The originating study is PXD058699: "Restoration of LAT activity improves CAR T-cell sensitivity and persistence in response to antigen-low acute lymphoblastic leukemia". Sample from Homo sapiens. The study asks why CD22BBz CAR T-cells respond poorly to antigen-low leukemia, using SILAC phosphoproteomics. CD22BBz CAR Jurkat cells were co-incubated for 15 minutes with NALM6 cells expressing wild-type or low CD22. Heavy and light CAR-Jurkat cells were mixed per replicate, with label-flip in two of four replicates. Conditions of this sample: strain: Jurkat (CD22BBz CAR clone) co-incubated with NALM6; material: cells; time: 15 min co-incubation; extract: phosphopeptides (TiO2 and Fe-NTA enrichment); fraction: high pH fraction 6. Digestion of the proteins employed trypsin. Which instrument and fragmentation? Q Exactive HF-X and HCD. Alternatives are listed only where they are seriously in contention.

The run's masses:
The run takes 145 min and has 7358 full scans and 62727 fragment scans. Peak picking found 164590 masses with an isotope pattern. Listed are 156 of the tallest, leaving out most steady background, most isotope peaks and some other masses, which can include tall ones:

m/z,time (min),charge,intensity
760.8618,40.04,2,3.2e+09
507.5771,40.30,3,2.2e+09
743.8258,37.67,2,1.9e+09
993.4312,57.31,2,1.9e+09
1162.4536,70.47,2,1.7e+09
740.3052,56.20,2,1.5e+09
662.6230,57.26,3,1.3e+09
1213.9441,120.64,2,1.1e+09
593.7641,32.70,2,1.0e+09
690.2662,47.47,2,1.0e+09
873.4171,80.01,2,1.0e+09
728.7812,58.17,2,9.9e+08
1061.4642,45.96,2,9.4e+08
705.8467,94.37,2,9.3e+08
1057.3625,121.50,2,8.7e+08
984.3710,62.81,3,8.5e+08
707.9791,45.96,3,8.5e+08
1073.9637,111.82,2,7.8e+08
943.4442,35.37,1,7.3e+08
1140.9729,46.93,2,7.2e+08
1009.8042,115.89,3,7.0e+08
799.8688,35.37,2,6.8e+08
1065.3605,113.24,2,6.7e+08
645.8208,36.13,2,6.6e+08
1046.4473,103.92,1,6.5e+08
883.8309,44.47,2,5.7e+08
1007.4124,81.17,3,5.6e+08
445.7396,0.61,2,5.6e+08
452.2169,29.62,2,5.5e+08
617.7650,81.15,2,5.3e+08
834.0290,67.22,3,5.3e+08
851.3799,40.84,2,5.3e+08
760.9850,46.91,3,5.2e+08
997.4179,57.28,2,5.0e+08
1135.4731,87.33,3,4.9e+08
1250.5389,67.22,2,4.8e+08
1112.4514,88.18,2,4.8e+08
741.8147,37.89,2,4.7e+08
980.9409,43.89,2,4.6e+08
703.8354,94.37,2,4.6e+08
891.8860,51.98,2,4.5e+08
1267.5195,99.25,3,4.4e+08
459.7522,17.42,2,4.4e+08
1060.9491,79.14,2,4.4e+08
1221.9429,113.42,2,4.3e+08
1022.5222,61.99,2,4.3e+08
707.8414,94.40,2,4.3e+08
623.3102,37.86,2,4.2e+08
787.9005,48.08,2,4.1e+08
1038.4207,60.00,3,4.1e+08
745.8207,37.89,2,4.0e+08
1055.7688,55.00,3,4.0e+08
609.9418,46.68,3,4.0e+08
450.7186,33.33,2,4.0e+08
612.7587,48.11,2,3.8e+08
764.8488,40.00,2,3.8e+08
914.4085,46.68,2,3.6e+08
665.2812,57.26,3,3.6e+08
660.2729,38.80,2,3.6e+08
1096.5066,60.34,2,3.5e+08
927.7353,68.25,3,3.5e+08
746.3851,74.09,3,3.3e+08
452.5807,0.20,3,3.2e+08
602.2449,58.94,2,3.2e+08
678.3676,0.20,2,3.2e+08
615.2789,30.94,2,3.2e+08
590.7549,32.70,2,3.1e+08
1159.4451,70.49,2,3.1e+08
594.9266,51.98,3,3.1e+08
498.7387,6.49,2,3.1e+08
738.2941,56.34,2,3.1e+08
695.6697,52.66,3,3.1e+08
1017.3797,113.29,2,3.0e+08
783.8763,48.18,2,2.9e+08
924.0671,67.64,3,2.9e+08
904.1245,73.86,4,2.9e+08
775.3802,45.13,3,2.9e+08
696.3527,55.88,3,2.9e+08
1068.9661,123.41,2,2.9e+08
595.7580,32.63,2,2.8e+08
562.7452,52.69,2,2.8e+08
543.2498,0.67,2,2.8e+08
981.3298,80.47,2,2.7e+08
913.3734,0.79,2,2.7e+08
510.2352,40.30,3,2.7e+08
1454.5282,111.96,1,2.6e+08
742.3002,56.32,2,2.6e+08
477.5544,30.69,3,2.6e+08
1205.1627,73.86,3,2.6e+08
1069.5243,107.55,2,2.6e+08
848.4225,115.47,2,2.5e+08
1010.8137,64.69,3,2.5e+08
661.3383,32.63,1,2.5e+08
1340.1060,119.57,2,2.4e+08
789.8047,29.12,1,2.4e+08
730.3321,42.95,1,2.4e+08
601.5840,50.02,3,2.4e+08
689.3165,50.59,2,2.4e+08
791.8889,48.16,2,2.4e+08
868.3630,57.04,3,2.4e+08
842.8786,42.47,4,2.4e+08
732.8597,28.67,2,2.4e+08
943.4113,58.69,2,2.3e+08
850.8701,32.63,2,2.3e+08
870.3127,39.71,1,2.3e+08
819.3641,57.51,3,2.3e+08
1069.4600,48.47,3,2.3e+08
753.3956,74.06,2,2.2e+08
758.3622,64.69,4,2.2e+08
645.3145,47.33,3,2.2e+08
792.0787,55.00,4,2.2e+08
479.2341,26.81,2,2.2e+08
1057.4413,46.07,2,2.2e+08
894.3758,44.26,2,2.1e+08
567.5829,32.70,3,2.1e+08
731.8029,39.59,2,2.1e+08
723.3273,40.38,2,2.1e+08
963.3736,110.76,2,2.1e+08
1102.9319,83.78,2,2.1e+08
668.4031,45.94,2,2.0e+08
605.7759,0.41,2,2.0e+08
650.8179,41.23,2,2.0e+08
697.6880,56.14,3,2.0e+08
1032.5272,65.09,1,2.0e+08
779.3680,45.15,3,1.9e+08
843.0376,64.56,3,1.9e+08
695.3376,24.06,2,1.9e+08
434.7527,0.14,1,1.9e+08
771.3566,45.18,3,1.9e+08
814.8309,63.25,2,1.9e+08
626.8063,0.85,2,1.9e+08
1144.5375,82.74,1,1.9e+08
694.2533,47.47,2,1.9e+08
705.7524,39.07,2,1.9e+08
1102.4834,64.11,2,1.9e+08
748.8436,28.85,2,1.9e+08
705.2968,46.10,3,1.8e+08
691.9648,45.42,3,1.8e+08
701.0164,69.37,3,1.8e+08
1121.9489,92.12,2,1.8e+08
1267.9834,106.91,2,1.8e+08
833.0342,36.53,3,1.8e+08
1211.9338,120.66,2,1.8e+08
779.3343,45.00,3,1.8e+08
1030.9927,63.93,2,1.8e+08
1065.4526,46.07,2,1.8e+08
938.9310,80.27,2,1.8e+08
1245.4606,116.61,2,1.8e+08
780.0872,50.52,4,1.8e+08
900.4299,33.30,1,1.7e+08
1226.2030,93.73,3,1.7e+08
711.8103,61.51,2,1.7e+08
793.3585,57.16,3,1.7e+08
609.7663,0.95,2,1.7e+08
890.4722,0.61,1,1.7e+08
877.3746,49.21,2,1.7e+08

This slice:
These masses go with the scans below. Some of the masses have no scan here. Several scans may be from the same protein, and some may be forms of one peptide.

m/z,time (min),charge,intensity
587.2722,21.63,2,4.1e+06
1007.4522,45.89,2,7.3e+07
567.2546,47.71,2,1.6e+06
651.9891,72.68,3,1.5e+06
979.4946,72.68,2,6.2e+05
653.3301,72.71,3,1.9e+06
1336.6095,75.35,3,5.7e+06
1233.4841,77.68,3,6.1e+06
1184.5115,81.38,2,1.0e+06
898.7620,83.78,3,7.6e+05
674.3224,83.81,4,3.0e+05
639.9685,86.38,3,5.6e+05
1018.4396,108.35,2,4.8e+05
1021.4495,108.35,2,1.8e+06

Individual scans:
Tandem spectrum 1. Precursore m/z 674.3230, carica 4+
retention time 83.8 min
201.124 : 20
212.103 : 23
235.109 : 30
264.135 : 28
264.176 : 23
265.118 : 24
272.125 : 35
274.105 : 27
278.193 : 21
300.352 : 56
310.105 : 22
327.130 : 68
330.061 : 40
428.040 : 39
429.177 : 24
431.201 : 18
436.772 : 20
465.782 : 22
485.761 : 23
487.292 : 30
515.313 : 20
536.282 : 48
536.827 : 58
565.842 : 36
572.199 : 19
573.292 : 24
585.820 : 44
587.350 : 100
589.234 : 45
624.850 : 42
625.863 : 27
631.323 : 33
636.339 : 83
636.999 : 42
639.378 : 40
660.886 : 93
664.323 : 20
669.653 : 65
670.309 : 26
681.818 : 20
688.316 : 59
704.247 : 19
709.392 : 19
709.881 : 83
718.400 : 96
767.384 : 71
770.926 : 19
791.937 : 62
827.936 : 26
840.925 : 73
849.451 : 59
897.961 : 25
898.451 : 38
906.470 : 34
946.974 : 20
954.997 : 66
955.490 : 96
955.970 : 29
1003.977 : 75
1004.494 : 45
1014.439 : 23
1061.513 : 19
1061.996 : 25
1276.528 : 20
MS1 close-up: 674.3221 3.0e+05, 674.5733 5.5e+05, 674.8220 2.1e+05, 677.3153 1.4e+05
Shortlist:
1) VGDTSLDPNDFDFTVTGR(+6.02)GS(+79.97)PSR(+6.02)R(+6.02) (95%)
Peak labels: internal-SL = 201.12, internal-PN = 212.10, y4++ = 264.18, b3+ = 272.13, internal-GDT = 274.11, internal-DPN = 327.13, y8-H3PO4++ = 436.77, y8++ = 485.76, y9-H3PO4++ = 487.29, y9++ = 536.28, y10-H3PO4++ = 536.83, b6+ = 573.29, y10++ = 585.82, y11-H3PO4++ = 587.35, y11++ = 636.34, y12-H3PO4++ = 660.89, y17+++ = 669.65, b7-H2O+ = 670.31, b7+ = 688.32, y12++ = 709.88, y13-H3PO4++ = 718.40, y13++ = 767.38, y14-H3PO4++ = 791.94, y14++ = 840.93, y15-H3PO4++ = 849.45, y15++ = 898.45, y16-H3PO4++ = 906.47, y17-H3PO4++ = 955.00, y17++ = 1003.98, b10+ = 1014.44, y18++ = 1061.51, b12+ = 1276.53

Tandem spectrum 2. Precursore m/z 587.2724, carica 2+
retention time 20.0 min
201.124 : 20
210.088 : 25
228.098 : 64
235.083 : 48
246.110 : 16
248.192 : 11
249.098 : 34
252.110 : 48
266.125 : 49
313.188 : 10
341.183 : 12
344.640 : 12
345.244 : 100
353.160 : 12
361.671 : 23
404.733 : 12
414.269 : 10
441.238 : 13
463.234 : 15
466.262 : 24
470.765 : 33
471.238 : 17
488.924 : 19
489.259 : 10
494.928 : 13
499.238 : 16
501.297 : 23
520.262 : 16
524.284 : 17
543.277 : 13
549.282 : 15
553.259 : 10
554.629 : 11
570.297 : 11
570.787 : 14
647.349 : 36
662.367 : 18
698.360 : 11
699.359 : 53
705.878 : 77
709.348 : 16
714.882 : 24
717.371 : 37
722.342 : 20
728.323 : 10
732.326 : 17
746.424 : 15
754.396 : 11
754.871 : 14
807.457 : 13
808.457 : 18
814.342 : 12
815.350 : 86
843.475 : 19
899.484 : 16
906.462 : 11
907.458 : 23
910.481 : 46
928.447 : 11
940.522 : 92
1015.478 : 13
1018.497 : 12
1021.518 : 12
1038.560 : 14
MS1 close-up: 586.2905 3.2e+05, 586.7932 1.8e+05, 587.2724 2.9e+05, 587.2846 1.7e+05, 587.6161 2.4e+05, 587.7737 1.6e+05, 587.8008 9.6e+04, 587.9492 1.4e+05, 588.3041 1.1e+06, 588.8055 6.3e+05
Shortlist:
1) ASSLSESS(+79.97)PPK(+4.03) (85%)
2) ASSLSES(+79.97)SPPK(+4.03) (15%)
Peak labels for the first candidate: b3-H2O+ = 228.10, b3+ = 246.11, y2+ = 248.19, b4-H2O+ = 341.18, y3+ = 345.24, y4-H3PO4+ = 414.27, y9-H2O++ = 499.24, y5-H3PO4+ = 501.30, y7-H3PO4+ = 717.37, y6+ = 728.32, y7+ = 815.35, y8+ = 928.45, y9+ = 1015.48

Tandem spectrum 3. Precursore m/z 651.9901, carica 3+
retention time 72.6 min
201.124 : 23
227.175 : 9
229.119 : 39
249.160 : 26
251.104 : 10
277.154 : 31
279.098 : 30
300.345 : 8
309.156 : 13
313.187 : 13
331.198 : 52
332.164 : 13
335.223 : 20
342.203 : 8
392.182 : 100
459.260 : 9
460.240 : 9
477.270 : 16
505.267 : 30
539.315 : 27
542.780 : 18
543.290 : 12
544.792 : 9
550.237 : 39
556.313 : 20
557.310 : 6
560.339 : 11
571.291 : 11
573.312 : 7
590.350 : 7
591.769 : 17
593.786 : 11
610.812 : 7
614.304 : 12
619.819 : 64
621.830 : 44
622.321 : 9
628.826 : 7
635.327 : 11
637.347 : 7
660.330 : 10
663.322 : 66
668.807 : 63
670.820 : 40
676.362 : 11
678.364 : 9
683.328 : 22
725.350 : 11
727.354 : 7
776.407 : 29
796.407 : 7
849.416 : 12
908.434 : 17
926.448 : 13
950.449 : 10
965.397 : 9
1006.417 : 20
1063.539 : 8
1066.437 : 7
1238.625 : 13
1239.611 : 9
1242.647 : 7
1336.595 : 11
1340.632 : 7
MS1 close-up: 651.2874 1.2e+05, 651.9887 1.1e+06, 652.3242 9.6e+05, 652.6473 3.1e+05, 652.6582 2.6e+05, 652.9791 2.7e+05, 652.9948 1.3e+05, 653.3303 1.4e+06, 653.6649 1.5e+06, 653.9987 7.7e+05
Shortlist:
1) IDYLLPGPGPAHS(+79.97)PQPSK (99%)
Peak labels: a2+ = 201.12, internal-LL = 227.18, b2+ = 229.12, internal-YL-CO = 249.16, internal-DY-CO = 251.10, internal-YL = 277.15, internal-DY = 279.10, internal-PGPG = 309.16, y3-H2O+ = 313.19, y3+ = 331.20, b3+ = 392.18, y4+ = 459.26, a4+ = 477.27, b4+ = 505.27, y11-H3PO4++ = 542.78, y5+ = 556.31, y12-H3PO4++ = 571.29, y11++ = 591.77, y13-H3PO4++ = 619.82, y13++ = 668.81, y14-H3PO4++ = 676.36, y14++ = 725.35, y13-H3PO4+ = 1238.63, y13+ = 1336.60

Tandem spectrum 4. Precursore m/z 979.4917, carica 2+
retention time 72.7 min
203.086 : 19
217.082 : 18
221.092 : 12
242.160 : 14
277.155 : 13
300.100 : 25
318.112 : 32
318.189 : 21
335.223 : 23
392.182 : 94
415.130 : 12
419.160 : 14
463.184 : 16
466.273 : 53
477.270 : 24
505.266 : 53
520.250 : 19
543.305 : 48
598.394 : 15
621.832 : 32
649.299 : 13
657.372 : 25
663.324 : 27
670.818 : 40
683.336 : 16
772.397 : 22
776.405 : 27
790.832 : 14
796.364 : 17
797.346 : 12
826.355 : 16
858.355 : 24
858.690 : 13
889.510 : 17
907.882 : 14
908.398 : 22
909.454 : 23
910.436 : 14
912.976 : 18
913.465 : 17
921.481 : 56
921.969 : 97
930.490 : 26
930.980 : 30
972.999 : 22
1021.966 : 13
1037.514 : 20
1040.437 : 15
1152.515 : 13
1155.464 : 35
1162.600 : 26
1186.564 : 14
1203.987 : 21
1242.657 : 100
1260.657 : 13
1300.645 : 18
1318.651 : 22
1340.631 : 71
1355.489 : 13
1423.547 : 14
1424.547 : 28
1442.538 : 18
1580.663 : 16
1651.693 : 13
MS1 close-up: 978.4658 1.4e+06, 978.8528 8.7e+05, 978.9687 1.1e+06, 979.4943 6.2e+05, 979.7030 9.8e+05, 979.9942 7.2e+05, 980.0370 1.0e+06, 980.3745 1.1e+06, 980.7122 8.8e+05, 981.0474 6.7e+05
Against scan 3, this peptide measures about 4.02 Da heavier. Shared peaks include that scan's b3+ and b4+. Shifted by that mass, divided by the ion's charge: that scan's y3+ to 335.22, y13+ to 1340.63, y13++ to 670.82.
Shortlist:
1) IDYLLPGPGPAHS(+79.97)PQPSK(+4.03) (75%)
Peak labels: y3+ = 335.22, b3+ = 392.18, a4+ = 477.27, b4+ = 505.27, y5-NH3+ = 543.31, y13-H3PO4++ = 621.83, y13++ = 670.82, y11+ = 1186.56, y13-H3PO4+ = 1242.66, y13+ = 1340.63

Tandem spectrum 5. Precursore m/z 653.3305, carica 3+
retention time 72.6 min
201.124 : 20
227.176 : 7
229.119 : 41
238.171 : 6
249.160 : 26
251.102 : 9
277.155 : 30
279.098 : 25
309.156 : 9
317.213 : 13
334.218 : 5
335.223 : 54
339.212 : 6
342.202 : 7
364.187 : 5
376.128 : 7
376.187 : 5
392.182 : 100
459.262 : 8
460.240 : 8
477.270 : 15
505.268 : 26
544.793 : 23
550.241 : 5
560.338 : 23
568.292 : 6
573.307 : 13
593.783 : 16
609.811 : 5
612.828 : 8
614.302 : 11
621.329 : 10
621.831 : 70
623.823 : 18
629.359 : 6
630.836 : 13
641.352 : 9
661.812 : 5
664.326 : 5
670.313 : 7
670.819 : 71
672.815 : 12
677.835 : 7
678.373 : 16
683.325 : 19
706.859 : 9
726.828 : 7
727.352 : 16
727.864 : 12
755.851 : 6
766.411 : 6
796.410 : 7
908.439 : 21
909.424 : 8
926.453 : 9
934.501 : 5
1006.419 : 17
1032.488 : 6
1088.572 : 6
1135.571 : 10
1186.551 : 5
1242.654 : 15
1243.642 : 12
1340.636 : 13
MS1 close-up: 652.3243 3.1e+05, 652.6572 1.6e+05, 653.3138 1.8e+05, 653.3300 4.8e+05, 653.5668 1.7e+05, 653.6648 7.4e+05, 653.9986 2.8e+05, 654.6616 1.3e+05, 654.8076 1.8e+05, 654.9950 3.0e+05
Compared with scan 3, the neutral mass is about 4.02 Da heavier. The peaks in common include scan 3's b2+, b3+ and b4+. Moved by the same mass, divided by the ion's charge: scan 3's y3+ to 335.22, y5+ to 560.34, y11++ to 593.78, y13+ to 1340.64, y13++ to 670.82.
Shortlist:
1) IDYLLPGPGPAHS(+79.97)PQPSK(+4.03) (99%)
Peak labels: a2+ = 201.12, internal-LL = 227.18, b2+ = 229.12, y2+ = 238.17, internal-YL-CO = 249.16, internal-DY-CO = 251.10, internal-YL = 277.16, internal-DY = 279.10, internal-PGPG = 309.16, y3-H2O+ = 317.21, y3+ = 335.22, a3+ = 364.19, b3+ = 392.18, a4+ = 477.27, b4+ = 505.27, y11-H3PO4++ = 544.79, y5+ = 560.34, y12-H3PO4++ = 573.31, y11++ = 593.78, y13-H3PO4++ = 621.83, y6-H3PO4+ = 629.36, y13-H2O++ = 661.81, y13++ = 670.82, y14-H3PO4++ = 678.37, y7-H3PO4+ = 766.41, y9-H3PO4+ = 934.50, y9+ = 1032.49, y11-H3PO4+ = 1088.57, y11+ = 1186.55, y13-H3PO4+ = 1242.65, y13+ = 1340.64

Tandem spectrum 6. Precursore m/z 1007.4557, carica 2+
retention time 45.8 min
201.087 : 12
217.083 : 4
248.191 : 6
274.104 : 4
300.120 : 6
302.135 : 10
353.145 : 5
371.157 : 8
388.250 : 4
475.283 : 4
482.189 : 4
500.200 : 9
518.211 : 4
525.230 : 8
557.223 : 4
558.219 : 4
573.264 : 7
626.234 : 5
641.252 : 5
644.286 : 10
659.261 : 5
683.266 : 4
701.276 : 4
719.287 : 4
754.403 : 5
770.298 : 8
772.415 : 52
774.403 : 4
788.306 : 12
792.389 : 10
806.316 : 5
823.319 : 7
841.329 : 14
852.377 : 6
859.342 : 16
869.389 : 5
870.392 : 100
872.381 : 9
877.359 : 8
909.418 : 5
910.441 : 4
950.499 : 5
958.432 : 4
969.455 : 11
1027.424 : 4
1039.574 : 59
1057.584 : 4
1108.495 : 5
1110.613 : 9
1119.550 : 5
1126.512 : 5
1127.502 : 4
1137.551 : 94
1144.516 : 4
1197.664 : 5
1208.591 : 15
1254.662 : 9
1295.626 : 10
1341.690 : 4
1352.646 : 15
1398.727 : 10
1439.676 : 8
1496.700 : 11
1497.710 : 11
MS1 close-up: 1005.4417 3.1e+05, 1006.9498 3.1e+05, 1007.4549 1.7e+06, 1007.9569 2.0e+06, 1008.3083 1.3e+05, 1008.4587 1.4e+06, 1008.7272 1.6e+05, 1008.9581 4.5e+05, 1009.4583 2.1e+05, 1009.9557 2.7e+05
Shortlist:
1) AETSEGSGSAPAVPEASAS(+79.97)PK(+4.03) (95%)
Peak labels: b2+ = 201.09, internal-SE = 217.08, y2+ = 248.19, internal-SEG = 274.10, b3+ = 302.14, b4-H2O+ = 371.16, y4-H3PO4+ = 388.25, y5-H3PO4+ = 475.28, b5-H2O+ = 500.20, b5+ = 518.21, b6-H2O+ = 557.22, y5+ = 573.26, b8-H2O+ = 701.28, b8+ = 719.29, y8-H3PO4+ = 772.42, b9-H2O+ = 788.31, b9+ = 806.32, y8-H2O+ = 852.38, b10-H2O+ = 859.34, y8+ = 870.39, b10+ = 877.36, y9+ = 969.46, y11-H3PO4+ = 1039.57, y12-H3PO4+ = 1110.61, y11-H2O+ = 1119.55, b13-H2O+ = 1126.51, y11+ = 1137.55, b13+ = 1144.52, y12+ = 1208.59, y14-H3PO4+ = 1254.66, y13+ = 1295.63, y15-H3PO4+ = 1341.69, y14+ = 1352.65, y16-H3PO4+ = 1398.73, y15+ = 1439.68, y16+ = 1496.70, y16+ iso1 = 1497.71

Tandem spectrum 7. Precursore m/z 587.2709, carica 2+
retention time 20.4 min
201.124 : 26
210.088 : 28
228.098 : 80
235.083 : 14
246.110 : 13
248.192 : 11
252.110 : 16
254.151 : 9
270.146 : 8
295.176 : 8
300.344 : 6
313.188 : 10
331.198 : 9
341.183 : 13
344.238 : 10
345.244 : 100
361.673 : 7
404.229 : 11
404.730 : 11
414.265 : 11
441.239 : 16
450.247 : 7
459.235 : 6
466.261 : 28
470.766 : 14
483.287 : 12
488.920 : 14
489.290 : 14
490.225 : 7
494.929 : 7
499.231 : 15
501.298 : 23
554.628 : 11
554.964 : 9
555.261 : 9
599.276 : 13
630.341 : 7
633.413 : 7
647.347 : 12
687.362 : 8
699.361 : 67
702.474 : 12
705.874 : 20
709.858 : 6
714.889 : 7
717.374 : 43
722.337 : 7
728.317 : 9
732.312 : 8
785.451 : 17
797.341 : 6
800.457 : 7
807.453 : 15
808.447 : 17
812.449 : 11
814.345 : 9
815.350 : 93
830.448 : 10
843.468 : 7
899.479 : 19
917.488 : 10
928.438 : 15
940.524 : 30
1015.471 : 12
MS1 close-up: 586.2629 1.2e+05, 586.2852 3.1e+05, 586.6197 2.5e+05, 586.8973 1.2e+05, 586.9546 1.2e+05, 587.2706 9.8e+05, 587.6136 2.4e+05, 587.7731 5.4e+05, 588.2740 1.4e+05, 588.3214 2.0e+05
The same precursor as scan 2 and at about the same time. Recurring here: that scan's b3+, y2+, y3+, y6+, y7+, y8+ and y9+.
Shortlist:
1) ASSLSESS(+79.97)PPK(+4.03) (90%)
2) ASSLSES(+79.97)SPPK(+4.03) (10%)
Peak labels for the first candidate: internal-SL = 201.12, b3-H2O+ = 228.10, b3+ = 246.11, y2+ = 248.19, b4-H2O+ = 341.18, y3+ = 345.24, y4-H3PO4+ = 414.27, y9-H2O++ = 499.23, y5-H3PO4+ = 501.30, y5+ = 599.28, y6-H3PO4+ = 630.34, y7-H3PO4+ = 717.37, y6+ = 728.32, y7-H2O+ = 797.34, y7+ = 815.35, y9-H3PO4+ = 917.49, y8+ = 928.44, y9+ = 1015.47

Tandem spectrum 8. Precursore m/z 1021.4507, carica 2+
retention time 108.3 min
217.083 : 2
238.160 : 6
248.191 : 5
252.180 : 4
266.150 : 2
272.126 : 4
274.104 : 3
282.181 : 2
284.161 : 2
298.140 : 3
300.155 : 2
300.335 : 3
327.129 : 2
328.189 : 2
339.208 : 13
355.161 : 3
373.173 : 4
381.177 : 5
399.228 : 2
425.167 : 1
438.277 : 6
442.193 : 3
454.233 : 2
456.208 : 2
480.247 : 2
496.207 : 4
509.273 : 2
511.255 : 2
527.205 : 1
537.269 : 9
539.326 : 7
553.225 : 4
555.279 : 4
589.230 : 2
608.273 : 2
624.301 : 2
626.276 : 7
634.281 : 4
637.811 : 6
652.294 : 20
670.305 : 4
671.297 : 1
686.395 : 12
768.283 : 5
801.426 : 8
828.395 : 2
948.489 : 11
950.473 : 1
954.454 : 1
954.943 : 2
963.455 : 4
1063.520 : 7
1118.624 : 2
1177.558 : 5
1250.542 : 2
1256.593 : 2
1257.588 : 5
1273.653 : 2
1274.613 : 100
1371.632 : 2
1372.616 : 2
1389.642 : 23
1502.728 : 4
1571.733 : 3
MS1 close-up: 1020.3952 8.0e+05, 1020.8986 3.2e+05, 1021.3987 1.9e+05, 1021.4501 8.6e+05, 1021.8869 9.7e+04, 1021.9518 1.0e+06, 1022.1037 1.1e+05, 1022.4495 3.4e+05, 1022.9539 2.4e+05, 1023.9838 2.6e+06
Shortlist:
1) VGDTS(+79.97)LDPNDFDFTVTGR(+6.02) (95%)
Peak labels: internal-DT = 217.08, y2+ = 238.16, b3+ = 272.13, internal-GDT = 274.10, internal-DPN = 327.13, y3+ = 339.21, b4-H2O+ = 355.16, b4+ = 373.17, y4+ = 438.28, b5-H3PO4+ = 442.19, y5+ = 539.33, b6-H3PO4+ = 555.28, internal-PNDFD = 589.23, y11++ = 637.81, b7-H3PO4+ = 670.31, y6+ = 686.40, b7+ = 768.28, y7+ = 801.43, y8+ = 948.49, y9+ = 1063.52, y10+ = 1177.56, y11-H2O+ = 1256.59, y11-NH3+ = 1257.59, y11+ = 1274.61, y12-H2O+ = 1371.63, y12-NH3+ = 1372.62, y12+ = 1389.64, y13+ = 1502.73, y14-H3PO4+ = 1571.73

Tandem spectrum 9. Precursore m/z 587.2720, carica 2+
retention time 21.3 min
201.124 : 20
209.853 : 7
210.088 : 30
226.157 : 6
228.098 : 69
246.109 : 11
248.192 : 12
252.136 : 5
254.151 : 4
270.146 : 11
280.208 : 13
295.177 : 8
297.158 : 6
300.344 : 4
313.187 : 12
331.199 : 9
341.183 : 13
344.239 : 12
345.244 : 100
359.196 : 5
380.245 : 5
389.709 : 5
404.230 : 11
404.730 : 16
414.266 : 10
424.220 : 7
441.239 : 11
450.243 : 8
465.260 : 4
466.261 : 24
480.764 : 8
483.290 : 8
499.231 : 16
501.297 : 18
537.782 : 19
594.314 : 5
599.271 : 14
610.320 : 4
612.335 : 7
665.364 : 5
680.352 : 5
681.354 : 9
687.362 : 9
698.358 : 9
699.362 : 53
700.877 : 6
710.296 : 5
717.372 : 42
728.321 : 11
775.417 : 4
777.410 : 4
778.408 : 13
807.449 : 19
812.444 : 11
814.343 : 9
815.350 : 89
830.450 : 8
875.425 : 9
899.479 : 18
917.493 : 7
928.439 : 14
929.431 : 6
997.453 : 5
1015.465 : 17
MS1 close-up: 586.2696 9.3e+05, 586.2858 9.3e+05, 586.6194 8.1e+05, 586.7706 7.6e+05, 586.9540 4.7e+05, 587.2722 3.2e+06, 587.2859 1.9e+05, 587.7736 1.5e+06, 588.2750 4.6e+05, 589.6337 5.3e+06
Same precursor as scan 2. Shared peaks include scan 2's b3+, y2+, y3+, y6+, y7+, y8+ and y9+.
Shortlist:
1) ASSLSESS(+79.97)PPK(+4.03) (90%)
2) ASSLSES(+79.97)SPPK(+4.03) (10%)
Peak labels for the first candidate: internal-SL = 201.12, b3-H2O+ = 228.10, b3+ = 246.11, y2+ = 248.19, a4+ = 331.20, b4-H2O+ = 341.18, y3+ = 345.24, b4+ = 359.20, y4-H3PO4+ = 414.27, y9-H2O++ = 499.23, y5-H3PO4+ = 501.30, y5+ = 599.27, y6-H2O+ = 710.30, y7-H3PO4+ = 717.37, y6+ = 728.32, y7+ = 815.35, y8-H3PO4+ = 830.45, y9-H3PO4+ = 917.49, y8+ = 928.44, y9-H2O+ = 997.45, y9+ = 1015.47

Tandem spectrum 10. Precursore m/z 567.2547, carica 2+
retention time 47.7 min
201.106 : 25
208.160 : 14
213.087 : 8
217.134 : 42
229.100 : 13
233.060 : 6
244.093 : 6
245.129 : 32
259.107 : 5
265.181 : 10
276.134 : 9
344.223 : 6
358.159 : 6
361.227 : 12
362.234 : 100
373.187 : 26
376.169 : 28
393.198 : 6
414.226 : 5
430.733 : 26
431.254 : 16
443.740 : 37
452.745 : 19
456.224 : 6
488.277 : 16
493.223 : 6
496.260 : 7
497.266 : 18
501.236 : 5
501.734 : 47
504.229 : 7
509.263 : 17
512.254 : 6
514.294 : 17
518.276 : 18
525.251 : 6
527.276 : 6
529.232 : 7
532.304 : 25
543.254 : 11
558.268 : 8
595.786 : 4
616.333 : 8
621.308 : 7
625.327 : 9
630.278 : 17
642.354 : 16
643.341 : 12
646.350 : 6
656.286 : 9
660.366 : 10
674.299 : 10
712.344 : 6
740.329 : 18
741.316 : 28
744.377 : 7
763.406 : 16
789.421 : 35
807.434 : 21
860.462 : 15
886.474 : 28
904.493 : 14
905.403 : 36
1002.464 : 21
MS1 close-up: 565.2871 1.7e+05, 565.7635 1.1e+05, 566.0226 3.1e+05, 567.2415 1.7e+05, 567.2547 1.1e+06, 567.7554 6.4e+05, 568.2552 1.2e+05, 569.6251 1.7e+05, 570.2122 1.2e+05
Shortlist:
1) MPFQTS(+79.97)PGGK(+4.03) (99%)
Peak labels: a2+ = 201.11, y2+ = 208.16, internal-PF-CO = 217.13, b2+ = 229.10, internal-PF = 245.13, y3+ = 265.18, internal-FQ = 276.13, y4-H2O+ = 344.22, b3-H2O+ = 358.16, y4+ = 362.23, internal-PFQ = 373.19, b3+ = 376.17, y5-H3PO4+ = 431.25, y9-H3PO4++ = 452.75, y9-NH3++ = 493.22, y9++ = 501.73, b4+ = 504.23, y5+ = 529.23, y6-H3PO4+ = 532.30, y6+ = 630.28, y7-H3PO4+ = 660.37, b6-H3PO4+ = 674.30, y7-H2O+ = 740.33, y7-NH3+ = 741.32, y8-H3PO4+ = 807.43, y8+ = 905.40, y9+ = 1002.46

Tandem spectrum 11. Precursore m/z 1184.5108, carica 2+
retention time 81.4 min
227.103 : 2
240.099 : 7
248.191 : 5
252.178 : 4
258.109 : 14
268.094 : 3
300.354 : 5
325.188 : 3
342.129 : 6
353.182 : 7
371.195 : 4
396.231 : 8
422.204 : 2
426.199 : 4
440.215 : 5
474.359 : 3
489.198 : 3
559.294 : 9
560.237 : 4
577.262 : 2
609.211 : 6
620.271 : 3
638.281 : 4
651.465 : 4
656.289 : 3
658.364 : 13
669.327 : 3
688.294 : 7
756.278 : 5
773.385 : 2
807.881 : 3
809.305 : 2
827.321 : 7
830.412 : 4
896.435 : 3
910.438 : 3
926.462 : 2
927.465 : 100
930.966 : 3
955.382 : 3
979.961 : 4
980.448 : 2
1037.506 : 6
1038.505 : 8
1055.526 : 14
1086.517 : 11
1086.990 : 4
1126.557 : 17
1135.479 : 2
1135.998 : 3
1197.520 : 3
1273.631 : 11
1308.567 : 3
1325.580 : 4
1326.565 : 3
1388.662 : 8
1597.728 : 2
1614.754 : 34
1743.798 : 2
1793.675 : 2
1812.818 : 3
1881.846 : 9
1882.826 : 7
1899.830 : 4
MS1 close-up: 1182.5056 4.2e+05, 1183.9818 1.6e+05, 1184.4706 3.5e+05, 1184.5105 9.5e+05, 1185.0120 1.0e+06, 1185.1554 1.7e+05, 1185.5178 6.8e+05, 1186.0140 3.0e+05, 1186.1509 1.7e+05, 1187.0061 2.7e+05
Shortlist:
1) EQIS(+79.97)SEPEDFAQPGDVYSQR(+6.02) (55%)
2) EQISS(+79.97)EPEDFAQPGDVYSQR(+6.02) (40%)
Peak labels for the first candidate: internal-EP = 227.10, b2-H2O+ = 240.10, b2+ = 258.11, internal-PED = 342.13, b3-H2O+ = 353.18, b3+ = 371.20, y3+ = 396.23, b4-H3PO4+ = 440.22, internal-PEDF = 489.20, y4+ = 559.29, internal-PEDFA = 560.24, b6-H3PO4+ = 656.29, y5+ = 658.36, internal-PEDFAQ = 688.29, y6+ = 773.39, y14++ = 807.88, y7+ = 830.41, y8-NH3+ = 910.44, y8+ = 927.47, y9-H2O+ = 1037.51, y9-NH3+ = 1038.51, y9+ = 1055.53, y10+ = 1126.56, y11+ = 1273.63, y12+ = 1388.66, y14-NH3+ = 1597.73, y14+ = 1614.75, y15+ = 1743.80, y16-H2O+ = 1812.82

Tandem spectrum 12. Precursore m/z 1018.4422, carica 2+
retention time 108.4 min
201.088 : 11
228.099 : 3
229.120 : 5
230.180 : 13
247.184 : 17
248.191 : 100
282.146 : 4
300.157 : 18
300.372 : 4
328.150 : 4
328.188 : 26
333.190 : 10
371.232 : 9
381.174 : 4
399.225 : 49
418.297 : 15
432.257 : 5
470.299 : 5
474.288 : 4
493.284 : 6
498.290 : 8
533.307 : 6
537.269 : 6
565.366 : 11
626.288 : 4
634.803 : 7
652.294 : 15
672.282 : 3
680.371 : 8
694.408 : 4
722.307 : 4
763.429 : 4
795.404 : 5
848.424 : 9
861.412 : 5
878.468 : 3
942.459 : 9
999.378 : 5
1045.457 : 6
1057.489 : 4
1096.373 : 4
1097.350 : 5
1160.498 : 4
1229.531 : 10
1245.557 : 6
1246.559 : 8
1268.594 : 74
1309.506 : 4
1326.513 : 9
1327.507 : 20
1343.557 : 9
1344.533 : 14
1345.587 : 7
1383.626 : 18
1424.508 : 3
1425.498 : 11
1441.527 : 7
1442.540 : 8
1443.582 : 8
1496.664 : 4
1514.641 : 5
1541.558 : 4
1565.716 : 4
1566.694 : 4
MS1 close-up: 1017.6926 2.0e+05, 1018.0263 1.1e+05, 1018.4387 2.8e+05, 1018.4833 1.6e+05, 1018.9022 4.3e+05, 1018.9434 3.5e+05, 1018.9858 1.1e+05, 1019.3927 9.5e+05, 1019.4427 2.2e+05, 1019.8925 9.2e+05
Relative to scan 8, this peptide measures about 6.02 Da lighter. Shifted by that mass: scan 8's y3+ to 333.19, y4+ to 432.26, y5+ to 533.31, y6+ to 680.37, y7+ to 795.40.
Shortlist:
1) VGDTS(+79.97)LDPNDFDFTVTGR (70%)
2) VGDT(+79.97)SLDPNDFDFTVTGR (25%)
Peak labels for the first candidate: y3+ = 333.19, y4+ = 432.26, y5+ = 533.31, y11-NH3++ = 626.29, y11++ = 634.80, y6+ = 680.37, y7+ = 795.40, y9+ = 1057.49, y11+ = 1268.59, y12+ = 1383.63, y14-H3PO4+ = 1565.72

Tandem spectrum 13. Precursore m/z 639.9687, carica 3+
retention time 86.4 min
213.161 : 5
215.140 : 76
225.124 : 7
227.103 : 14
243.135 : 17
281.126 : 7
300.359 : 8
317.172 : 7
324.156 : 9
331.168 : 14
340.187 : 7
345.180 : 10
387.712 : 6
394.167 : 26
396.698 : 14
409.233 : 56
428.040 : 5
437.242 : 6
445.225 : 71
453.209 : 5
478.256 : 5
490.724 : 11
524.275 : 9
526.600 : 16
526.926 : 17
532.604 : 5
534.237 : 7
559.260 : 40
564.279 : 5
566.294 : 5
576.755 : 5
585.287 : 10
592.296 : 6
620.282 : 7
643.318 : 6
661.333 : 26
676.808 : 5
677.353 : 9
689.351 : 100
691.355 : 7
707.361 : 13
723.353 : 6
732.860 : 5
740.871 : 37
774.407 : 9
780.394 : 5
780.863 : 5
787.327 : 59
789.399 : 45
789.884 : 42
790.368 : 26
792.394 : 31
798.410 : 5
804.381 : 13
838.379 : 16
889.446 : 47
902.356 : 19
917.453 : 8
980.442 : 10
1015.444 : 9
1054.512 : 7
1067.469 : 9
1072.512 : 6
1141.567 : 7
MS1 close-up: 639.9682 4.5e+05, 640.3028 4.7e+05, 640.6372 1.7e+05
Shortlist:
1) ELPPELSHLDPNS(+79.97)PMR(+6.02) (99%)
Peak labels: a2+ = 215.14, b2-H2O+ = 225.12, internal-PE = 227.10, b2+ = 243.14, internal-PPE = 324.16, b3+ = 340.19, y6-H3PO4++ = 345.18, y6++ = 394.17, y3+ = 409.23, b4+ = 437.24, internal-SHLD = 453.21, y4-H3PO4+ = 478.26, internal-PPELS = 524.28, y14+++ = 559.26, internal-PELSH = 564.28, b10++ = 566.29, y9++ = 576.76, y5-H3PO4+ = 592.30, internal-PPELSH = 661.33, y11++ = 676.81, y6-H3PO4+ = 689.35, y13-H3PO4++ = 740.87, y13-H2O++ = 780.86, y6+ = 787.33, y14-H3PO4++ = 789.40, y7-H3PO4+ = 804.38, y14++ = 838.38, y7+ = 902.36, y8-H3PO4+ = 917.45, y8+ = 1015.44, y9-H3PO4+ = 1054.51, y10-H3PO4+ = 1141.57

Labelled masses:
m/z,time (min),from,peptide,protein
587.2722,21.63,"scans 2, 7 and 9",ASSLSESS(+79.97)PPK(+4.03) (site uncertain),LIMA1
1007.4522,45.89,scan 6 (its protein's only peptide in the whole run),AETSEGSGSAPAVPEASAS(+79.97)PK(+4.03),MECP2 (rests on one peptide)
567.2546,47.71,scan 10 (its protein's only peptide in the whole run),MPFQTS(+79.97)PGGK(+4.03),MECP2 (rests on one peptide)
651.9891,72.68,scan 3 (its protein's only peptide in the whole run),IDYLLPGPGPAHS(+79.97)PQPSK,DLG5 (rests on one peptide)
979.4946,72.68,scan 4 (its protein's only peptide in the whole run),IDYLLPGPGPAHS(+79.97)PQPSK(+4.03) (uncertain),"DLG5, if the peptide is right (rests on one peptide)"
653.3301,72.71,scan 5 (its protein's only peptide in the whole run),IDYLLPGPGPAHS(+79.97)PQPSK(+4.03),DLG5 (rests on one peptide)
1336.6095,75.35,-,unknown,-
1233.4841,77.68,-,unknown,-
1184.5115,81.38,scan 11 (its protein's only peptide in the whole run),EQIS(+79.97)SEPEDFAQPGDVYSQR(+6.02) (site uncertain),ZNF407 (rests on one peptide)
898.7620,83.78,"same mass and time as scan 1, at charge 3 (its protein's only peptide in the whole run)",VGDTSLDPNDFDFTVTGR(+6.02)GS(+79.97)PSR(+6.02)R(+6.02),MECP2 (rests on one peptide)
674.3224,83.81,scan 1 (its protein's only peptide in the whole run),VGDTSLDPNDFDFTVTGR(+6.02)GS(+79.97)PSR(+6.02)R(+6.02),MECP2 (rests on one peptide)
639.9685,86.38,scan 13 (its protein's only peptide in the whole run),ELPPELSHLDPNS(+79.97)PMR(+6.02),CECR2 (rests on one peptide)
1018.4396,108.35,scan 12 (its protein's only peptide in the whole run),VGDTS(+79.97)LDPNDFDFTVTGR (site uncertain),MECP2 (rests on one peptide)
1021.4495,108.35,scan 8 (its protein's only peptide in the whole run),VGDTS(+79.97)LDPNDFDFTVTGR(+6.02),MECP2 (rests on one peptide)

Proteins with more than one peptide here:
- Scans 1, 6, 8, 10 and 12: 4 peptides of Methyl-CpG-binding protein 2 (MECP2, P51608). These scans cover residues 62-82, 145-168 and 224-233 of its 486 residues.